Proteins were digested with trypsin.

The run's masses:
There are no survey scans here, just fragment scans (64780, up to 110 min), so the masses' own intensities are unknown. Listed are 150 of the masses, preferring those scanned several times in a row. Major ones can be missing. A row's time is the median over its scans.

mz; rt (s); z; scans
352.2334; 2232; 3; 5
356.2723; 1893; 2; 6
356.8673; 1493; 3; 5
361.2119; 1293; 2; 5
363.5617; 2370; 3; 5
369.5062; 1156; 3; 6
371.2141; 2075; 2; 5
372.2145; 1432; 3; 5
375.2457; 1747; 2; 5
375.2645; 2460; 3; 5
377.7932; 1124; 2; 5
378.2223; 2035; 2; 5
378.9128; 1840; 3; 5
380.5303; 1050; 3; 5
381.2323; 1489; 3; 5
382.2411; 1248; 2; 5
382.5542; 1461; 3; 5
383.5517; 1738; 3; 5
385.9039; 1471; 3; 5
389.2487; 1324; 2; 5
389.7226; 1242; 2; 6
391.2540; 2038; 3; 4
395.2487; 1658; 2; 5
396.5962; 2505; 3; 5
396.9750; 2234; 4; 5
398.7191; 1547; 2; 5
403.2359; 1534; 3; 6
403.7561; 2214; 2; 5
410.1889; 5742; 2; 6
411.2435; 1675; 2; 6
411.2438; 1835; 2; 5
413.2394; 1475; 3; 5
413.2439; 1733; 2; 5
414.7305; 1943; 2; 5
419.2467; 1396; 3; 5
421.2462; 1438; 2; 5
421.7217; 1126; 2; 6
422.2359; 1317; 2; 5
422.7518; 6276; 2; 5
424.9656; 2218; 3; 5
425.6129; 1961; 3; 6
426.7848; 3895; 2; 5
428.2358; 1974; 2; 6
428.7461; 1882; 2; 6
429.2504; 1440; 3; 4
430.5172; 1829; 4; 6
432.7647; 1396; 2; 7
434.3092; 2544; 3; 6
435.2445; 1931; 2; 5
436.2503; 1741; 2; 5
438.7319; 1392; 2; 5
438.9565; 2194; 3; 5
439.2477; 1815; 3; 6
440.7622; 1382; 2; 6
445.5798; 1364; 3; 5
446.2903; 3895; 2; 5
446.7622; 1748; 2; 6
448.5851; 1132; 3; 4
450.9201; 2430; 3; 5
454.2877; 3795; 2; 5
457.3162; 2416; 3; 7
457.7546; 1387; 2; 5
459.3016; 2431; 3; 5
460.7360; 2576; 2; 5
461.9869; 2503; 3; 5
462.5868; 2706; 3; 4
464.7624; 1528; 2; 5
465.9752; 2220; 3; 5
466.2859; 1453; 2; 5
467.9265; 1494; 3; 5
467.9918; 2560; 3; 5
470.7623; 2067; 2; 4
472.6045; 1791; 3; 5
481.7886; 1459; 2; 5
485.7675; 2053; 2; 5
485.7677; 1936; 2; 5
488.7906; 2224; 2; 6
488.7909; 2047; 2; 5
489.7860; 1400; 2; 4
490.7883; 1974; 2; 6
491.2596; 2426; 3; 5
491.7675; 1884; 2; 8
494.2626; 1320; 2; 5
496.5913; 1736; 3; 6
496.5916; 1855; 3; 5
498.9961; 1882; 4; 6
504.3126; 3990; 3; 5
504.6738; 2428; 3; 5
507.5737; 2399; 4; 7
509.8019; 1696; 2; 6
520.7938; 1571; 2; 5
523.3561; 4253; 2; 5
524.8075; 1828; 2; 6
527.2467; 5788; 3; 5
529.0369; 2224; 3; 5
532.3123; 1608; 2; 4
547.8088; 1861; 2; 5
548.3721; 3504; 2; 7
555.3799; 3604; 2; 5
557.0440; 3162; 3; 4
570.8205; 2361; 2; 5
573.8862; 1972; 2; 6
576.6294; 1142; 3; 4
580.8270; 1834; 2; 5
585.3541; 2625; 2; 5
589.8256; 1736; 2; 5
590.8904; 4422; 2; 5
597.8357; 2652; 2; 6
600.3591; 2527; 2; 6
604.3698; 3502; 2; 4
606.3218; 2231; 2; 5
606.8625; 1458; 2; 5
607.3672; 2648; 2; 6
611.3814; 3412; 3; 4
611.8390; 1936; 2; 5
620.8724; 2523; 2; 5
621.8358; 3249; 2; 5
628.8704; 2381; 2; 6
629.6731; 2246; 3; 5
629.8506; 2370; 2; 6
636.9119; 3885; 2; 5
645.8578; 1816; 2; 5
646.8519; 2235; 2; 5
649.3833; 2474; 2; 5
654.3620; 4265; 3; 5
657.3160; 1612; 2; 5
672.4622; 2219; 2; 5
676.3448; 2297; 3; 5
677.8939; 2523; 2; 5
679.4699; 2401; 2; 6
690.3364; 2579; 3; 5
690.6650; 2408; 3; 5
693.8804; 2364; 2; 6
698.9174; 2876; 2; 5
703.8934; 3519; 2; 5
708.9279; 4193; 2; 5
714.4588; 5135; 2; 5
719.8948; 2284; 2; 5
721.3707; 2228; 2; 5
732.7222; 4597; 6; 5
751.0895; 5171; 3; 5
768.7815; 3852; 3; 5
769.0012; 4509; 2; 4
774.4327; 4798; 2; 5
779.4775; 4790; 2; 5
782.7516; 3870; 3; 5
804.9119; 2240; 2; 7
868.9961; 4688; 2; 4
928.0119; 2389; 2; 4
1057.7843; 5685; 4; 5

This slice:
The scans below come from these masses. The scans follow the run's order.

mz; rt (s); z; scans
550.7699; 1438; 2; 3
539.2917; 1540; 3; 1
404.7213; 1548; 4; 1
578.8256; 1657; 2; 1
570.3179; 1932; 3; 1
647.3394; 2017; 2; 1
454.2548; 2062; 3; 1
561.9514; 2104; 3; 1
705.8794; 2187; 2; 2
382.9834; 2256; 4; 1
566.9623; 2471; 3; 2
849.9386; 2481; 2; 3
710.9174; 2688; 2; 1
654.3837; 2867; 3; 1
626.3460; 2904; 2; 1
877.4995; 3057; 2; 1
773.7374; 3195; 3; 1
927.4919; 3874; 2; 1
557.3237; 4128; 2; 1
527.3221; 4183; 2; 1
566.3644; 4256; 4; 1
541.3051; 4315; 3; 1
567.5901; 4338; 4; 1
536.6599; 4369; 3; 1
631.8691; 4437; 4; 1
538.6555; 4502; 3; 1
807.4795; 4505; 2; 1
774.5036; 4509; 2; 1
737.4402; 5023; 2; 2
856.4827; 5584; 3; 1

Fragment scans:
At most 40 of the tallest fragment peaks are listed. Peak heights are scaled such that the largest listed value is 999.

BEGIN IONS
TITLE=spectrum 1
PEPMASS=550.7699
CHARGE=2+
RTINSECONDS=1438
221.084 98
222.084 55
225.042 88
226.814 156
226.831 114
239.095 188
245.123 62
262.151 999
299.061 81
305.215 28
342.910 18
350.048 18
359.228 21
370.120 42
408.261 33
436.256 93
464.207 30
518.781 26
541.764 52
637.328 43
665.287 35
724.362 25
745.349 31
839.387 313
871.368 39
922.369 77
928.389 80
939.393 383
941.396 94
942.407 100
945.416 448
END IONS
Likeliest peptide: [TMTpro]-MNSSDSR
Confidence in the match: 0.30
Other possibilities: something else (0.70)
Peaks accounted for: 245.123 y_2-NH3 | 262.151 y_2 | 305.215 whole tag | 408.261 a_1 | 436.256 b_1 | 464.207 y_4 | 541.764 precursor-H2O 2+ | 637.328 b_3 | 665.287 y_6 | 724.362 b_4 | 839.387 b_5

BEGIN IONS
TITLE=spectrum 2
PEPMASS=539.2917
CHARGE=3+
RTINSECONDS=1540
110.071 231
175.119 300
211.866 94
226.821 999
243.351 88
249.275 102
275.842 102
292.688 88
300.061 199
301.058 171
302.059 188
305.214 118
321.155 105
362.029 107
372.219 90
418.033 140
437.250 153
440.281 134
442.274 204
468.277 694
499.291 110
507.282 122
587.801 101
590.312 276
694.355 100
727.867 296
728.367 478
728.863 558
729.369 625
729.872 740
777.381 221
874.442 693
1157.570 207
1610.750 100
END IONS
Likeliest peptide: [TMTpro]-HSGRPPNEVYR
Confidence in the match: 0.99
Peaks accounted for: 110.071 imm(H) | 175.119 y_1 | 305.214 whole tag | 321.155 y_2-NH3 | 437.250 y_3 | 442.274 b_1 | 587.801 y_10 2+ | 590.312 b_8 2+ | 777.381 y_6 | 874.442 y_7 | 1157.570 y_10-NH3

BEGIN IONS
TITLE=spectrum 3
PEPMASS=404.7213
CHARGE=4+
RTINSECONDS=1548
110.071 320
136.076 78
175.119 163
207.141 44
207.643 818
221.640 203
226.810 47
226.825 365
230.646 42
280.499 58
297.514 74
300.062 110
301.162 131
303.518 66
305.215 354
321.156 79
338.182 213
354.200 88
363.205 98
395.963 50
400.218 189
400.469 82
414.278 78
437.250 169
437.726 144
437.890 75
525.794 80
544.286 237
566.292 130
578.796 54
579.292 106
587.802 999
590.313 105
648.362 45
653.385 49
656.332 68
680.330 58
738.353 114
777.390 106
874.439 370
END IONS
Same neutral mass as scan 2, at another charge and at about the same time. Shared peaks include scan 2's b_8 2+, y_1, y_3, y_6, y_7 and y_10 2+.
Likeliest peptide: [TMTpro]-HSGRPPNEVYR
Confidence in the match: 0.99
Peaks accounted for: 110.071 imm(H) | 136.076 imm(Y) | 175.119 y_1 | 221.640 b_1 2+ | 280.499 b_5 3+ | 301.162 internal SGR | 305.215 whole tag | 321.156 y_2-NH3 | 338.182 y_2 | 363.205 b_4-NH3 2+ | 400.218 precursor-H2O 4+ | 400.469 precursor-NH3 4+ | 414.278 a_1 | 437.250 y_3 | 437.726 y_7 2+ | 525.794 b_7 2+ | 544.286 y_9 2+ | 566.292 y_4 | 578.796 y_10-H2O 2+ | 579.292 y_10-NH3 2+ | 587.802 y_10 2+ | 590.313 b_8 2+ | 680.330 y_5 | 777.390 y_6 | 874.439 y_7

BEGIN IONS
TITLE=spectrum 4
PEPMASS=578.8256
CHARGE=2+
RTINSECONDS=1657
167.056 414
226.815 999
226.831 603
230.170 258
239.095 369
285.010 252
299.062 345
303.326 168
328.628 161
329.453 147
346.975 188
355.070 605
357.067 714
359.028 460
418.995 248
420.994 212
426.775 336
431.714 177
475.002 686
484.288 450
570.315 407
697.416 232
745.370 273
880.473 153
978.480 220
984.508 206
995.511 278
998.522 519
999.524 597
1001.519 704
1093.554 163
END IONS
Likeliest peptide: unidentified

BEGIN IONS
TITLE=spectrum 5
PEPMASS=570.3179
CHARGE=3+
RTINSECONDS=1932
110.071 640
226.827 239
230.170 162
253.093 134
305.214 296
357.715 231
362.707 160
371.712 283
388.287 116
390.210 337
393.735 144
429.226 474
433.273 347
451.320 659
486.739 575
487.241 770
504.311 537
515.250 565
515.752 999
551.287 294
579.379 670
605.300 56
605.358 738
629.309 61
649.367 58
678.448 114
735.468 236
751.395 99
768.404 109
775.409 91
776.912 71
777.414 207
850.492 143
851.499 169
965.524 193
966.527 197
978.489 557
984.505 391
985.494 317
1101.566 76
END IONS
Likeliest peptide: [TMTpro]-QATHDDGVQK[TMTpro] selected as M+2
Confidence in the match: 0.99
Peaks accounted for: 110.071 imm(H) | 253.093 internal HD | 305.214 whole tag | 362.707 b_4-H2O 2+ | 371.712 b_4 2+ | 429.226 b_5 2+ | 433.273 b_1 | 451.320 y_1 | 486.739 b_6 2+ | 487.241 b_6 2+ isotope | 504.311 b_2 | 515.250 b_7 2+ | 515.752 b_7 2+ isotope | 579.379 y_2 | 605.358 b_3 | 678.448 y_3 | 735.468 y_4 | 850.492 y_5 | 851.499 y_5 isotope | 965.524 y_6 | 966.527 y_6 isotope

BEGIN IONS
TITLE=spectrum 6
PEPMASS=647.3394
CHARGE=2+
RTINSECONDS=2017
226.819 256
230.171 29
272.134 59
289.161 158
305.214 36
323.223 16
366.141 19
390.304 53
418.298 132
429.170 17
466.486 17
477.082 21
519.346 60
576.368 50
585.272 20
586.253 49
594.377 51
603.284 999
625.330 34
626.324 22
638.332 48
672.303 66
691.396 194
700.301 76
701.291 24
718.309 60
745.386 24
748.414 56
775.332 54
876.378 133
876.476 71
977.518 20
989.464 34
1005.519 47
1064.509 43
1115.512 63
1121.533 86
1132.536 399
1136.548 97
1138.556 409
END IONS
Likeliest peptide: [TMTpro]-LTGN[Deamidated]GQENR
Confidence in the match: 0.99
Peaks accounted for: 272.134 y_2-NH3 | 289.161 y_2 | 305.214 whole tag | 390.304 a_1 | 418.298 b_1 | 429.170 internal GQEN | 519.346 b_2 | 576.368 b_3 | 585.272 y_5-H2O | 586.253 y_5-NH3 | 603.284 y_5 | 638.332 precursor-H2O 2+ | 691.396 b_4 | 700.301 y_6-H2O | 701.291 y_6-NH3 | 718.309 y_6 | 748.414 b_5 | 775.332 y_7 | 876.378 y_8 | 876.476 b_6 | 977.518 a_7 | 1005.519 b_7

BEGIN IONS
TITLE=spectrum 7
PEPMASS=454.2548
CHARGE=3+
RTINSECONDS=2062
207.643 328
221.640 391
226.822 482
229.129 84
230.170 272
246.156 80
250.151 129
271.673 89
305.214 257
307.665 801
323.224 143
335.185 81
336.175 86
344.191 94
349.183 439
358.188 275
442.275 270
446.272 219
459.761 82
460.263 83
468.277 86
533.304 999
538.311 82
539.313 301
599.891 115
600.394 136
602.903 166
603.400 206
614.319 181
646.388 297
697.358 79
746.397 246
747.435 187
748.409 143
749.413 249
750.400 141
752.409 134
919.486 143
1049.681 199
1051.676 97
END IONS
Likeliest peptide: [TMTpro]-HGDTLSTVAR
Confidence in the match: 0.99
Peaks accounted for: 221.640 b_1 2+ | 229.129 y_2-NH3 | 246.156 y_2 | 250.151 b_2 2+ | 305.214 whole tag | 307.665 b_3 2+ | 349.183 b_4-H2O 2+ | 358.188 b_4 2+ | 442.275 b_1 | 446.272 y_4 | 533.304 y_5 | 614.319 b_3 | 646.388 y_6 | 697.358 b_4-H2O | 747.435 y_7 | 919.486 y_9

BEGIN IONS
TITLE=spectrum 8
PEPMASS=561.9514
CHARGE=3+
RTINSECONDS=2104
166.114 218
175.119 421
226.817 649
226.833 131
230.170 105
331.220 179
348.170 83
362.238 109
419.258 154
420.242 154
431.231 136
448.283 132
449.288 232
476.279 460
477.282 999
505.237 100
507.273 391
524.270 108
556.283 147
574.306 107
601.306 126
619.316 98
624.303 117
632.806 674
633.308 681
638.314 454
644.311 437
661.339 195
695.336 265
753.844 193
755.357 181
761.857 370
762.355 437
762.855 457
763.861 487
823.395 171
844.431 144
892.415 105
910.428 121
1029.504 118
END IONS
Likeliest peptide: [TMTpro]-DSMGQSLSGGERR
Confidence in the match: 0.99
Peaks accounted for: 166.114 y_2 2+ | 175.119 y_1 | 331.220 y_2 | 420.242 b_1 | 431.231 y_8 2+ | 507.273 b_2 | 574.306 y_5 | 632.806 y_12 2+ | 633.308 y_12 2+ isotope | 638.314 b_3 | 644.311 y_6-NH3 | 661.339 y_6 | 695.336 b_4 | 823.395 b_5 | 844.431 y_8-NH3 | 892.415 b_6-H2O | 910.428 b_6 | 1029.504 y_10-NH3

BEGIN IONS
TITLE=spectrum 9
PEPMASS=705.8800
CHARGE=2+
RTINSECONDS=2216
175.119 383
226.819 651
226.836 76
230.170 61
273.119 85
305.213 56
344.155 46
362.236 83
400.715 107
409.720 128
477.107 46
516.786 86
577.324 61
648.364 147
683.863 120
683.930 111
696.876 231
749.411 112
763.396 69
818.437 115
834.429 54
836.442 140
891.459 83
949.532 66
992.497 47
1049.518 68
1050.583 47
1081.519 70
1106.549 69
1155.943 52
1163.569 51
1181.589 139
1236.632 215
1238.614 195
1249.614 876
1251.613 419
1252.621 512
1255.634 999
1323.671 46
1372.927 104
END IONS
Likeliest peptide: [TMTpro]-GGTGATSLTADR
Confidence in the match: 0.65
Other possibilities: [TMTpro]-GGTGATSITADR (0.35)
Peaks accounted for (first sequence): 175.119 y_1 | 273.119 y_2-NH3 | 305.213 whole tag | 344.155 y_3-NH3 | 362.236 b_1 | 577.324 b_4 | 648.364 b_5 | 696.876 precursor-H2O 2+ | 749.411 b_6 | 763.396 y_7 | 818.437 b_7-H2O | 834.429 y_8 | 836.442 b_7 | 891.459 y_9 | 949.532 b_8 | 992.497 y_10 | 1049.518 y_11 | 1050.583 b_9 | 1236.632 b_11

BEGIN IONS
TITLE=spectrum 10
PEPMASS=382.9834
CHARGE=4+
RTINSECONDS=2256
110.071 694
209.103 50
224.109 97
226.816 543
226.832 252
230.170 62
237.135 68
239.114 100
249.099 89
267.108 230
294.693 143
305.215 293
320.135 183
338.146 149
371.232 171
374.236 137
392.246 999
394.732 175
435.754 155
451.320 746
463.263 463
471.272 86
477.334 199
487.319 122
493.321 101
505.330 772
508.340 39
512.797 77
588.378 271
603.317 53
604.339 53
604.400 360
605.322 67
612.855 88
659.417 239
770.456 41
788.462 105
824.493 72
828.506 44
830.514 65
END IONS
Likeliest peptide: [TMTpro]-SLVHEAHK[TMTpro]
Confidence in the match: 0.99
Peaks accounted for: 110.071 imm(H) | 209.103 internal AH | 237.135 internal VH | 239.114 internal HE-CO | 249.099 internal HE-H2O | 267.108 internal HE | 294.693 y_2 2+ | 305.215 whole tag | 320.135 internal HEA-H2O | 338.146 internal HEA | 371.232 b_4 2+ | 392.246 b_1 | 394.732 y_4 2+ | 435.754 b_5 2+ | 451.320 y_1 | 463.263 y_5 2+ | 471.272 b_6 2+ | 477.334 a_2 | 487.319 b_2-H2O | 505.330 b_2 | 512.797 y_6 2+ | 588.378 y_2 | 604.400 b_3 | 659.417 y_3 | 788.462 y_4

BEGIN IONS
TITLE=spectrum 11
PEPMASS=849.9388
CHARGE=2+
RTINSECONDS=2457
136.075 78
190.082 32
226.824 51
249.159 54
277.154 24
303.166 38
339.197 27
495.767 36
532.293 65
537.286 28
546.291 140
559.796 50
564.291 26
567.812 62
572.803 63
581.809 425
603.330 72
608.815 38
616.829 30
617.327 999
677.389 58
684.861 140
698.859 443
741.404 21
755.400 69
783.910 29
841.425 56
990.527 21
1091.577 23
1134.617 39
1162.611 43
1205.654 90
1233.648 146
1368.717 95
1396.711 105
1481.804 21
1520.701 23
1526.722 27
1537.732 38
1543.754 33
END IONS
Likeliest peptide: [TMTpro]-RTDAQNTAAYIGN
Confidence in the match: 0.99
Peaks accounted for: 136.075 imm(Y) | 190.082 y_2 | 249.159 internal YI-CO | 277.154 internal YI | 303.166 y_3 | 495.767 b_6 2+ | 537.286 b_7-H2O 2+ | 546.291 b_7 2+ | 572.803 b_8-H2O 2+ | 581.809 b_8 2+ | 608.815 b_9-NH3 2+ | 617.327 b_9 2+ | 677.389 b_3 | 698.859 b_10 2+ | 755.400 b_11 2+ | 783.910 b_12 2+ | 841.425 precursor-NH3 2+ | 990.527 b_6 | 1091.577 b_7 | 1134.617 a_8 | 1162.611 b_8 | 1205.654 a_9 | 1233.648 b_9 | 1368.717 a_10 | 1396.711 b_10

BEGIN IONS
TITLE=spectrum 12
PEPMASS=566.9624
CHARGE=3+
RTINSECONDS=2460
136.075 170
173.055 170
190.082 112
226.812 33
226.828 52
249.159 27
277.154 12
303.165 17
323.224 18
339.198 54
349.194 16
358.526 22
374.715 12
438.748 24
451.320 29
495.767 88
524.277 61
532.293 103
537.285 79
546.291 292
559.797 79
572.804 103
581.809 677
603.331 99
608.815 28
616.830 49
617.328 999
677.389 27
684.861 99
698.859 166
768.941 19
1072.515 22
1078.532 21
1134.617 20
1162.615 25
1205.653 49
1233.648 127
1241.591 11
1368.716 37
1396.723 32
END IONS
The same neutral mass as scan 11, in a different charge state and at about the same time. Shared peaks include that scan's b_8, b_8 2+, b_9, b_9 2+, b_10, b_10 2+, y_2 and y_3.
Likeliest peptide: [TMTpro]-RTDAQNTAAYIGN
Confidence in the match: 0.99
Peaks accounted for: 136.075 imm(Y) | 173.055 y_2-NH3 | 190.082 y_2 | 249.159 internal YI-CO | 277.154 internal YI | 303.165 y_3 | 339.198 b_3 2+ | 374.715 b_4 2+ | 438.748 b_5 2+ | 495.767 b_6 2+ | 537.285 b_7-H2O 2+ | 546.291 b_7 2+ | 572.804 b_8-H2O 2+ | 581.809 b_8 2+ | 608.815 b_9-NH3 2+ | 617.328 b_9 2+ | 677.389 b_3 | 698.859 b_10 2+ | 1134.617 a_8 | 1162.615 b_8 | 1205.653 a_9 | 1233.648 b_9 | 1368.716 a_10 | 1396.723 b_10

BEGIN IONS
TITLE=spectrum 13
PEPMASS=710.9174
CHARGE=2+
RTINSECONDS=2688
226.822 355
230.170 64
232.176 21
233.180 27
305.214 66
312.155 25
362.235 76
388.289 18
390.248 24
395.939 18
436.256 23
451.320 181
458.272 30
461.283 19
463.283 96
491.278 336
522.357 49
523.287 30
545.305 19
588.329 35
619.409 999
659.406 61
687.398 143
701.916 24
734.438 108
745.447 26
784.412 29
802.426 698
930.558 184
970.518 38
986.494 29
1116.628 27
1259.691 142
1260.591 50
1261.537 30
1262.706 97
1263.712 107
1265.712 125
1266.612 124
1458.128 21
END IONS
Likeliest peptide: [TMTpro]-GEPVDPAK[TMTpro]
Confidence in the match: 0.99
Peaks accounted for: 305.214 whole tag | 312.155 internal PVD | 362.235 b_1 | 451.320 y_1 | 463.283 a_2 | 491.278 b_2 | 522.357 y_2 | 588.329 b_3 | 619.409 y_3 | 659.406 a_4 | 687.398 b_4 | 701.916 precursor-H2O 2+ | 734.438 y_4 | 784.412 b_5-H2O | 802.426 b_5 | 930.558 y_6 | 970.518 b_7

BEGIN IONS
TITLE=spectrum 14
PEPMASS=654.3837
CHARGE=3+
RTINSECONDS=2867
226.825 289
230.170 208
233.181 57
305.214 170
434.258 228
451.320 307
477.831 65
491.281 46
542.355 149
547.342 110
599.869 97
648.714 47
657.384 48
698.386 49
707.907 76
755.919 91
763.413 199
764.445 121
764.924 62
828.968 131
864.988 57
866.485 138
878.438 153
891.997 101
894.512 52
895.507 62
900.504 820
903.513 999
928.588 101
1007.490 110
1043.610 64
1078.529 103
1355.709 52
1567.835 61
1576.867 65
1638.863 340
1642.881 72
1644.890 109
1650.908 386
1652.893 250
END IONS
Likeliest peptide: [TMTpro]-ELTDDEAK[TMTpro]K[TMTpro]
Confidence in the match: 0.99
Peaks accounted for: 305.214 whole tag | 434.258 b_1 | 451.320 y_1 | 477.831 y_3 2+ | 542.355 y_4 2+ | 547.342 b_2 | 599.869 y_5 2+ | 648.714 precursor-NH3 3+ | 657.384 y_6 2+ | 707.907 y_7 2+ | 755.919 b_8 2+ | 763.413 b_4 | 764.445 y_8 2+ | 878.438 b_5 | 1007.490 b_6 | 1078.529 b_7

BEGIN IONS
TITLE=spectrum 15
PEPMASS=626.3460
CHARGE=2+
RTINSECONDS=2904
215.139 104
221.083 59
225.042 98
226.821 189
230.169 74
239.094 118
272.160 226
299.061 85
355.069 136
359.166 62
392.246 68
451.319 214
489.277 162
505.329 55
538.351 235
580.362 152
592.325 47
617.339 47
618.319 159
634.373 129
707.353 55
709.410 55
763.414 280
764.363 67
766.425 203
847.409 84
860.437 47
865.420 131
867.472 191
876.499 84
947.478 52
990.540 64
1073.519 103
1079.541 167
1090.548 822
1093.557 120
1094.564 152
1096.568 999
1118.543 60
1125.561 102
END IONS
Likeliest peptide: [TMTpro]-SLEELNSR
Confidence in the match: 0.99
Peaks accounted for: 359.166 y_3-NH3 | 392.246 b_1 | 489.277 y_4 | 505.329 b_2 | 617.339 precursor-H2O 2+ | 618.319 y_5 | 634.373 b_3 | 763.414 b_4 | 876.499 b_5 | 990.540 b_6

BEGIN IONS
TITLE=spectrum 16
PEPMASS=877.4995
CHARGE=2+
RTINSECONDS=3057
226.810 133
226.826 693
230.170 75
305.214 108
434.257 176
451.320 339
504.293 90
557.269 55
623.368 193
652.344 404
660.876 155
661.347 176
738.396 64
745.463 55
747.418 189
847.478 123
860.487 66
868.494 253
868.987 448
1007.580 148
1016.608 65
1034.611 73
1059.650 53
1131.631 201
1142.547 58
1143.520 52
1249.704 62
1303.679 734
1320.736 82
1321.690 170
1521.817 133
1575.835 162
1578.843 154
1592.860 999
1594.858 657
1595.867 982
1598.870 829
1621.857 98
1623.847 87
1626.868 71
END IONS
Likeliest peptide: [TMTpro]-EALELRDGDK[TMTpro]
Confidence in the match: 0.99
Peaks accounted for: 305.214 whole tag | 434.257 b_1 | 451.320 y_1 | 504.293 y_6 2+ | 623.368 y_3 | 652.344 b_9 2+ | 660.876 y_9 2+ | 738.396 y_4 | 747.418 b_4 | 868.494 precursor-H2O 2+ | 868.987 precursor-NH3 2+ | 1007.580 y_6 | 1016.608 b_6 | 1131.631 b_7 | 1249.704 y_8 | 1303.679 b_9 | 1320.736 y_9

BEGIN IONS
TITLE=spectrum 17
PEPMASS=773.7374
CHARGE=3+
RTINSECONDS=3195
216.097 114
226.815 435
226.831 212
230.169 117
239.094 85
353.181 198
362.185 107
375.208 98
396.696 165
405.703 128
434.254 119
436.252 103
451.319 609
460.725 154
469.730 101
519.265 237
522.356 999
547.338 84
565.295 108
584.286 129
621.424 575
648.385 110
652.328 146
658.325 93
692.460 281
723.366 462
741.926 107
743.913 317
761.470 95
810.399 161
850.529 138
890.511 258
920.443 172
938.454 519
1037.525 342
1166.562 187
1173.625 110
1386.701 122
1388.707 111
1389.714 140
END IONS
Likeliest peptide: [TMTpro]-MESASQVESSEGTAVAK[TMTpro]
Confidence in the match: 0.99
Peaks accounted for: 216.097 internal SQ | 436.252 b_1 | 451.319 y_1 | 522.356 y_2 | 565.295 b_2 | 621.424 y_3 | 652.328 b_3 | 692.460 y_4 | 723.366 b_4 | 810.399 b_5 | 850.529 y_6 | 920.443 b_6-H2O | 938.454 b_6 | 1037.525 b_7 | 1166.562 b_8

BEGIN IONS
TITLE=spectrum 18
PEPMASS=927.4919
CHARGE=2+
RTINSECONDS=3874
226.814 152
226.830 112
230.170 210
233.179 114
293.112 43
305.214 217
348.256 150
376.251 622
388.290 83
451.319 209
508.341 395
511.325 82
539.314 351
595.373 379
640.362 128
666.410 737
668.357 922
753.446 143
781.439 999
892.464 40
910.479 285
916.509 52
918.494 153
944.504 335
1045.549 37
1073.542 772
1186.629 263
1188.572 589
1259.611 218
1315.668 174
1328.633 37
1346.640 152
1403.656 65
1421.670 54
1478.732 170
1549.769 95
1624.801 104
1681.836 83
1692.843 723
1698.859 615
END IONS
Likeliest peptide: [TMTpro]-AYEIYEDASGK[TMTpro]
Confidence in the match: 0.99
Peaks accounted for: 293.112 internal YE | 305.214 whole tag | 348.256 a_1 | 376.251 b_1 | 451.319 y_1 | 508.341 y_2 | 511.325 a_2 | 539.314 b_2 | 595.373 y_3 | 640.362 a_3 | 666.410 y_4 | 668.357 b_3 | 753.446 a_4 | 781.439 b_4 | 892.464 y_6-H2O | 910.479 y_6 | 916.509 a_5 | 918.494 precursor-H2O 2+ | 944.504 b_5 | 1045.549 a_6 | 1073.542 b_6 | 1186.629 y_8 | 1188.572 b_7 | 1259.611 b_8 | 1315.668 y_9 | 1328.633 b_9-H2O | 1346.640 b_9 | 1403.656 b_10 | 1478.732 y_10

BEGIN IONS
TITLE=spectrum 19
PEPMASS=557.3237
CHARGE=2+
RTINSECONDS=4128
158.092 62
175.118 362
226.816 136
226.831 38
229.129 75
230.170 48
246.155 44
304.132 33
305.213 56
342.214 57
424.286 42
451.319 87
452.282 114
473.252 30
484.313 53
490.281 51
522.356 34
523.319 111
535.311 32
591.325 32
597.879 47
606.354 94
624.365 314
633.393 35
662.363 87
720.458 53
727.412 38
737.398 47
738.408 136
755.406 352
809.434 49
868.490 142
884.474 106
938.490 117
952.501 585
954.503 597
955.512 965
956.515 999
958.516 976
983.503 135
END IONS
Likeliest peptide: [TMTpro]-FATMLAR
Confidence in the match: 0.99
Peaks accounted for: 158.092 y_1-NH3 | 175.118 y_1 | 229.129 y_2-NH3 | 246.155 y_2 | 304.132 internal ATM | 305.213 whole tag | 342.214 y_3-NH3 | 424.286 a_1 | 452.282 b_1 | 473.252 y_4-NH3 | 490.281 y_4 | 523.319 b_2 | 591.325 y_5 | 606.354 b_3-H2O | 624.365 b_3 | 662.363 y_6 | 727.412 a_4 | 737.398 b_4-H2O | 755.406 b_4 | 868.490 b_5

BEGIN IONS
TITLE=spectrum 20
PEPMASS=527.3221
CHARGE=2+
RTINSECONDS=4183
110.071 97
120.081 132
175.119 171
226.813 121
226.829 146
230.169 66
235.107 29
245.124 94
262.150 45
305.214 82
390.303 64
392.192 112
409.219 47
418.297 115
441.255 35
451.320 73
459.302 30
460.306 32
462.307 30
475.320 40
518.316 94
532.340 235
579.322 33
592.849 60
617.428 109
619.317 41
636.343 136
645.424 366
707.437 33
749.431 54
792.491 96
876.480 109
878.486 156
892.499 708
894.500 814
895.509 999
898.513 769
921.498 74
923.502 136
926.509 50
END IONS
Likeliest peptide: [TMTpro]-LGGIFSR
Confidence in the match: 0.99
Peaks accounted for: 120.081 imm(F) | 175.119 y_1 | 245.124 y_2-NH3 | 262.150 y_2 | 305.214 whole tag | 390.303 a_1 | 392.192 y_3-NH3 | 409.219 y_3 | 418.297 b_1 | 475.320 b_2 | 518.316 precursor-H2O 2+ | 532.340 b_3 | 579.322 y_5 | 617.428 a_4 | 619.317 y_6-NH3 | 636.343 y_6 | 645.424 b_4 | 792.491 b_5

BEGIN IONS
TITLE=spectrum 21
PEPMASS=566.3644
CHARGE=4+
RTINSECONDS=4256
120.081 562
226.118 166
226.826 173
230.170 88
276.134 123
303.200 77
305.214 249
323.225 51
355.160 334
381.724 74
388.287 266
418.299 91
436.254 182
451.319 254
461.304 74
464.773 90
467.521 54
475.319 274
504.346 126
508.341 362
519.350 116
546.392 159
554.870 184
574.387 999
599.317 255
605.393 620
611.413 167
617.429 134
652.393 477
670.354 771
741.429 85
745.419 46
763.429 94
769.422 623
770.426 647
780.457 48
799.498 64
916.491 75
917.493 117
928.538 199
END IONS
Likeliest peptide: [TMTpro]-IGVPQEIIAK[TMTpro]PGK[TMTpro]
Confidence in the match: 0.99
Peaks accounted for: 303.200 y_3 2+ | 305.214 whole tag | 355.160 internal PQE | 418.299 b_1 | 451.319 y_1 | 475.319 b_2 | 508.341 y_2 | 519.350 y_4 2+ | 546.392 a_3 | 554.870 y_5 2+ | 574.387 b_3 | 605.393 y_3 | 611.413 y_6 2+ | 617.429 internal IAK[TMTpro] | 799.498 b_5 | 928.538 b_6

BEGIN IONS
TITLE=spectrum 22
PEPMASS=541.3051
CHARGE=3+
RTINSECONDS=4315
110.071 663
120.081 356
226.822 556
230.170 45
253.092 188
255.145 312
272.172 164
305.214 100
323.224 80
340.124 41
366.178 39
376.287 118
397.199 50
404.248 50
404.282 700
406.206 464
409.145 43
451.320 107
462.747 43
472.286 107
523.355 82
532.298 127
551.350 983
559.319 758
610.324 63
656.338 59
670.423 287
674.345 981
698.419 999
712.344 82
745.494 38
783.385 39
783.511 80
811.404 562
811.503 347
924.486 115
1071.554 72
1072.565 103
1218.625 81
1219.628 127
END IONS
Likeliest peptide: [TMTpro]-VFFIHDSSLPR
Confidence in the match: 0.99
Peaks accounted for: 110.071 imm(H) | 120.081 imm(F) | 253.092 internal HD | 255.145 y_2-NH3 | 272.172 y_2 | 305.214 whole tag | 340.124 internal HDS | 366.178 internal IHD | 376.287 a_1 | 397.199 y_7-H2O 2+ | 404.282 b_1 | 406.206 y_7 2+ | 462.747 y_8 2+ | 472.286 y_4 | 523.355 a_2 | 532.298 b_6 2+ | 551.350 b_2 | 559.319 y_5 | 610.324 b_8-H2O 2+ | 656.338 y_6-H2O | 670.423 a_3 | 674.345 y_6 | 698.419 b_3 | 783.511 a_4 | 811.404 y_7 | 811.503 b_4 | 924.486 y_8 | 1071.554 y_9 | 1218.625 y_10

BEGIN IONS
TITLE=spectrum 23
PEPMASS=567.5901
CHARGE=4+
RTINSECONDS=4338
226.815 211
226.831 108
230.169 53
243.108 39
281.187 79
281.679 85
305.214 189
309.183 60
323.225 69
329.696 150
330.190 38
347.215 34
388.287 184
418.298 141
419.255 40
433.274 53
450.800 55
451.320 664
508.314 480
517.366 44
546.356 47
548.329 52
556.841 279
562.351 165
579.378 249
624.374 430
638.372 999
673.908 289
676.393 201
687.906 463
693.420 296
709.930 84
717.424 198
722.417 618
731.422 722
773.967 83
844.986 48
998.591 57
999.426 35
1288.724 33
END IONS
Likeliest peptide: [TMTpro]-LVNLRDPYVSINQK[TMTpro]
Confidence in the match: 0.99
Peaks accounted for: 243.108 internal NQ | 281.679 y_2-NH3 2+ | 305.214 whole tag | 347.215 y_3 2+ | 418.298 b_1 | 450.800 b_5 2+ | 451.320 y_1 | 508.314 b_6 2+ | 517.366 b_2 | 548.329 b_7-NH3 2+ | 556.841 b_7 2+ | 562.351 y_2-NH3 | 579.378 y_2 | 638.372 b_8 2+ | 676.393 y_3-NH3 | 687.906 b_9 2+ | 693.420 y_3 | 722.417 b_10-H2O 2+ | 731.422 b_10 2+ | 844.986 b_12 2+ | 998.591 b_6-NH3

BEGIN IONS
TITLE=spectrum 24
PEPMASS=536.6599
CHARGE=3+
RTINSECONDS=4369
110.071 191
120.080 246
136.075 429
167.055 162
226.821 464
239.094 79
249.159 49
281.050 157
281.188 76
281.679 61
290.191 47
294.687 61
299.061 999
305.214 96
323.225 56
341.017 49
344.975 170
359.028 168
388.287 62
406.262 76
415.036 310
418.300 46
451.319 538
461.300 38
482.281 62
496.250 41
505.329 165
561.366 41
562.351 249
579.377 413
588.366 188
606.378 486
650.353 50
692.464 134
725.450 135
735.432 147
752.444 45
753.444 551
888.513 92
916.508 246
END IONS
Likeliest peptide: [TMTpro]-TVTFYIQK[TMTpro]
Confidence in the match: 0.99
Peaks accounted for: 120.080 imm(F) | 136.075 imm(Y) | 281.679 y_2-NH3 2+ | 290.191 y_2 2+ | 305.214 whole tag | 406.262 b_1 | 451.319 y_1 | 505.329 b_2 | 561.366 y_2-H2O | 562.351 y_2-NH3 | 579.377 y_2 | 588.366 b_3-H2O | 606.378 b_3 | 692.464 y_3 | 725.450 a_4 | 735.432 b_4-H2O | 753.444 b_4 | 888.513 a_5 | 916.508 b_5

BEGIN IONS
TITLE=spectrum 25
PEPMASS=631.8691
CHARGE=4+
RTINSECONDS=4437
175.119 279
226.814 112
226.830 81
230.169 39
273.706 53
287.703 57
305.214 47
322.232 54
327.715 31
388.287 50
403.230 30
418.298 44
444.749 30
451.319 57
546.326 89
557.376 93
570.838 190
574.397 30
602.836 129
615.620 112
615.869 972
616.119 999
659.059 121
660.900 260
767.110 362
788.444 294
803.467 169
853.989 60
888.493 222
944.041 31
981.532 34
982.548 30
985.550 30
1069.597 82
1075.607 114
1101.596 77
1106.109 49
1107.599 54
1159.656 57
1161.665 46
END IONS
Likeliest peptide: [TMTpro]-LRPM[Oxidation]TGLDK[TMTpro]PVAAFLDR
Confidence in the match: 0.99
Peaks accounted for: 175.119 y_1 | 287.703 b_2 2+ | 305.214 whole tag | 327.715 b_3-NH3 2+ | 403.230 y_3 | 418.298 b_1 | 444.749 y_8 2+ | 546.326 b_9 3+ | 557.376 b_2-NH3 | 574.397 b_2 | 602.836 b_8 2+ | 615.869 precursor-CH4SO 4+ | 616.119 precursor-CH4SO 4+ isotope | 659.059 b_13 3+ | 660.900 y_9 2+ | 803.467 y_12 2+ | 853.989 y_13 2+ | 888.493 y_8

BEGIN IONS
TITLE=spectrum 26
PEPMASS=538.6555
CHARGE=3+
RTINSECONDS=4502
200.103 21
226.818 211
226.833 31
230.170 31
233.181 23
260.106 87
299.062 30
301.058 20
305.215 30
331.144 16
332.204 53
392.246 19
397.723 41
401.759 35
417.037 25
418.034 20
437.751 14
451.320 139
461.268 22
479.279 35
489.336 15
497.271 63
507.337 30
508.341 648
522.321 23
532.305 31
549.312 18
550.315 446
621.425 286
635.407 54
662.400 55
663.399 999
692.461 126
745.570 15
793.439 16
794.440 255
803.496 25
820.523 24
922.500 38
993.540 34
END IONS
Likeliest peptide: [TMTpro]-SSALMQALGK[TMTpro]
Confidence in the match: 0.99
Peaks accounted for: 200.103 internal QA | 260.106 internal MQ | 305.215 whole tag | 331.144 internal MQA | 392.246 b_1 | 451.320 y_1 | 461.268 b_2-H2O | 479.279 b_2 | 508.341 y_2 | 522.321 a_3 | 532.305 b_3-H2O | 550.315 b_3 | 621.425 y_3 | 635.407 a_4 | 663.399 b_4 | 692.461 y_4 | 794.440 b_5 | 803.496 y_5-NH3 | 820.523 y_5 | 922.500 b_6 | 993.540 b_7

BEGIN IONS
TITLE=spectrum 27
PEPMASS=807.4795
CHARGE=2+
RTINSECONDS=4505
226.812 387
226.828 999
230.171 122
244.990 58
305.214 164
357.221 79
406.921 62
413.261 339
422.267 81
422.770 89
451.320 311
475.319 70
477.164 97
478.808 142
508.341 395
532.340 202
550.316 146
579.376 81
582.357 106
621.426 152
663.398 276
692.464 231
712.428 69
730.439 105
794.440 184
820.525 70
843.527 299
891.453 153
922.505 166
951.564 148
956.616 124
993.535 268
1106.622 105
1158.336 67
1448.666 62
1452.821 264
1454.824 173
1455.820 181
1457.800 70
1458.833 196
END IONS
The same neutral mass as scan 26, at another charge and at about the same time. Shared peaks include scan 26's b_5, b_6, b_7, y_1, y_2, y_3, y_4 and y_5.
Likeliest peptide: [TMTpro]-SSALMQALGK[TMTpro]
Confidence in the match: 0.99
Peaks accounted for: 305.214 whole tag | 451.320 y_1 | 508.341 y_2 | 550.316 b_3 | 621.426 y_3 | 663.398 b_4 | 692.464 y_4 | 794.440 b_5 | 820.525 y_5 | 922.505 b_6 | 951.564 y_6 | 993.535 b_7 | 1106.622 b_8

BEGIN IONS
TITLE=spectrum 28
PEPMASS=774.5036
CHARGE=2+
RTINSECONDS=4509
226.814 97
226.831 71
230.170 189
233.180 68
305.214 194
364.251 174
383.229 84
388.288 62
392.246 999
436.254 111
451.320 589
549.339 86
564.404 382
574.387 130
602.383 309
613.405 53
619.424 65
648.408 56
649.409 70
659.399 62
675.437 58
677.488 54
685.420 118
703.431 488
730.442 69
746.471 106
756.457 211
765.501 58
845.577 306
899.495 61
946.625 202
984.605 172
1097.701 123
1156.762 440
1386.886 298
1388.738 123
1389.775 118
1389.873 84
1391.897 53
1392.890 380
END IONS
Likeliest peptide: [TMTpro]-SPLTAPILK[TMTpro]
Confidence in the match: 0.99
Peaks accounted for: 305.214 whole tag | 364.251 a_1 | 383.229 internal PLTA | 392.246 b_1 | 451.320 y_1 | 564.404 y_2 | 574.387 a_3 | 602.383 b_3 | 675.437 a_4 | 677.488 y_3 | 685.420 b_4-H2O | 703.431 b_4 | 756.457 b_5-H2O | 765.501 precursor-H2O 2+ | 845.577 y_5 | 946.625 y_6 | 984.605 b_7 | 1156.762 y_8

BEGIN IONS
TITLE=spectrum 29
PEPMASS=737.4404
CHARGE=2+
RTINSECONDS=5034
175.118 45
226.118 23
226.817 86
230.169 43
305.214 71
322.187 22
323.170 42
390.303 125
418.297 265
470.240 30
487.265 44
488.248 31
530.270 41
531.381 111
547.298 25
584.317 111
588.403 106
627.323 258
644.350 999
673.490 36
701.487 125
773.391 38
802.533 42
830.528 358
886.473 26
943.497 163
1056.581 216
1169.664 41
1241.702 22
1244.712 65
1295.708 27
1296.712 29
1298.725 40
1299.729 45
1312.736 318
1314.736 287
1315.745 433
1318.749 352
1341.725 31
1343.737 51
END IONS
Likeliest peptide: [TMTpro]-LLGLEPPQFR
Confidence in the match: 0.99
Peaks accounted for: 175.118 y_1 | 226.118 internal PQ | 305.214 whole tag | 322.187 y_2 | 323.170 internal PPQ | 390.303 a_1 | 418.297 b_1 | 470.240 internal PPQF | 530.270 y_4-NH3 | 531.381 b_2 | 547.298 y_4 | 588.403 b_3 | 627.323 y_5-NH3 | 644.350 y_5 | 673.490 a_4 | 701.487 b_4 | 773.391 y_6 | 802.533 a_5 | 830.528 b_5 | 886.473 y_7 | 943.497 y_8 | 1056.581 y_9

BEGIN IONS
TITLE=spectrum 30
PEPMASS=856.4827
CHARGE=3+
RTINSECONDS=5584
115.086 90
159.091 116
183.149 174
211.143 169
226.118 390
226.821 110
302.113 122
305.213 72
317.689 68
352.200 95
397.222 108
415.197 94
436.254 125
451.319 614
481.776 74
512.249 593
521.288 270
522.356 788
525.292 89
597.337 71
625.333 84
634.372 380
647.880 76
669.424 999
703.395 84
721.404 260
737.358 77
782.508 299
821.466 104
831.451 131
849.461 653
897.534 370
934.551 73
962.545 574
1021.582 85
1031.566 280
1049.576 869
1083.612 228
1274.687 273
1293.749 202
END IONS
Likeliest peptide: [TMTpro]-SELSQLSPQPLWDIFAK[TMTpro]
Confidence in the match: 0.99
Peaks accounted for: 159.091 imm(W) | 183.149 internal PL-CO | 211.143 internal PL | 226.118 internal PQ | 302.113 internal WD | 305.213 whole tag | 397.222 internal PLW | 415.197 internal LWD | 436.254 internal PQPL | 451.319 y_1 | 512.249 internal PLWD | 521.288 b_2 | 522.356 y_2 | 625.333 internal PLWDI | 634.372 b_3 | 669.424 y_3 | 703.395 b_4-H2O | 721.404 b_4 | 737.358 internal PQPLWD | 782.508 y_4 | 821.466 a_5 | 831.451 b_5-H2O | 849.461 b_5 | 897.534 y_5 | 934.551 a_6 | 962.545 b_6 | 1021.582 a_7 | 1031.566 b_7-H2O | 1049.576 b_7 | 1083.612 y_6 | 1274.687 b_9 | 1293.749 y_8

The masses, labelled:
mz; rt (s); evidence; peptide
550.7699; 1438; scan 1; [TMTpro]-MNSSDSR (only a guess)
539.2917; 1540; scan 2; [TMTpro]-HSGRPPNEVYR
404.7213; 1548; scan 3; [TMTpro]-HSGRPPNEVYR
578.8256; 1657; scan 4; unknown
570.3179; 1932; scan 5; [TMTpro]-QATHDDGVQK[TMTpro] selected as M+2
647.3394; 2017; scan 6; [TMTpro]-LTGN[Deamidated]GQENR
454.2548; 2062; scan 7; [TMTpro]-HGDTLSTVAR
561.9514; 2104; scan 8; [TMTpro]-DSMGQSLSGGERR
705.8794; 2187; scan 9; [TMTpro]-GGTGATSLTADR (I or L uncertain)
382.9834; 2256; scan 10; [TMTpro]-SLVHEAHK[TMTpro]
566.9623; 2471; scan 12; [TMTpro]-RTDAQNTAAYIGN
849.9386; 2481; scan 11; [TMTpro]-RTDAQNTAAYIGN
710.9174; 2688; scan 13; [TMTpro]-GEPVDPAK[TMTpro]
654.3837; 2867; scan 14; [TMTpro]-ELTDDEAK[TMTpro]K[TMTpro]
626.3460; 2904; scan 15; [TMTpro]-SLEELNSR
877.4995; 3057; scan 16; [TMTpro]-EALELRDGDK[TMTpro]
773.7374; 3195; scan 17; [TMTpro]-MESASQVESSEGTAVAK[TMTpro]
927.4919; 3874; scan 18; [TMTpro]-AYEIYEDASGK[TMTpro]
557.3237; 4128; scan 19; [TMTpro]-FATMLAR
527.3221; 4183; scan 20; [TMTpro]-LGGIFSR
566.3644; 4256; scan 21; [TMTpro]-IGVPQEIIAK[TMTpro]PGK[TMTpro]
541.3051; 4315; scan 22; [TMTpro]-VFFIHDSSLPR
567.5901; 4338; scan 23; [TMTpro]-LVNLRDPYVSINQK[TMTpro]
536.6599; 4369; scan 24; [TMTpro]-TVTFYIQK[TMTpro]
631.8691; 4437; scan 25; [TMTpro]-LRPM[Oxidation]TGLDK[TMTpro]PVAAFLDR
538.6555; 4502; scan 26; [TMTpro]-SSALMQALGK[TMTpro]
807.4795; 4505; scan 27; [TMTpro]-SSALMQALGK[TMTpro]
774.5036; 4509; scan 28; [TMTpro]-SPLTAPILK[TMTpro]
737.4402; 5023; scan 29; [TMTpro]-LLGLEPPQFR
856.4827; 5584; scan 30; [TMTpro]-SELSQLSPQPLWDIFAK[TMTpro]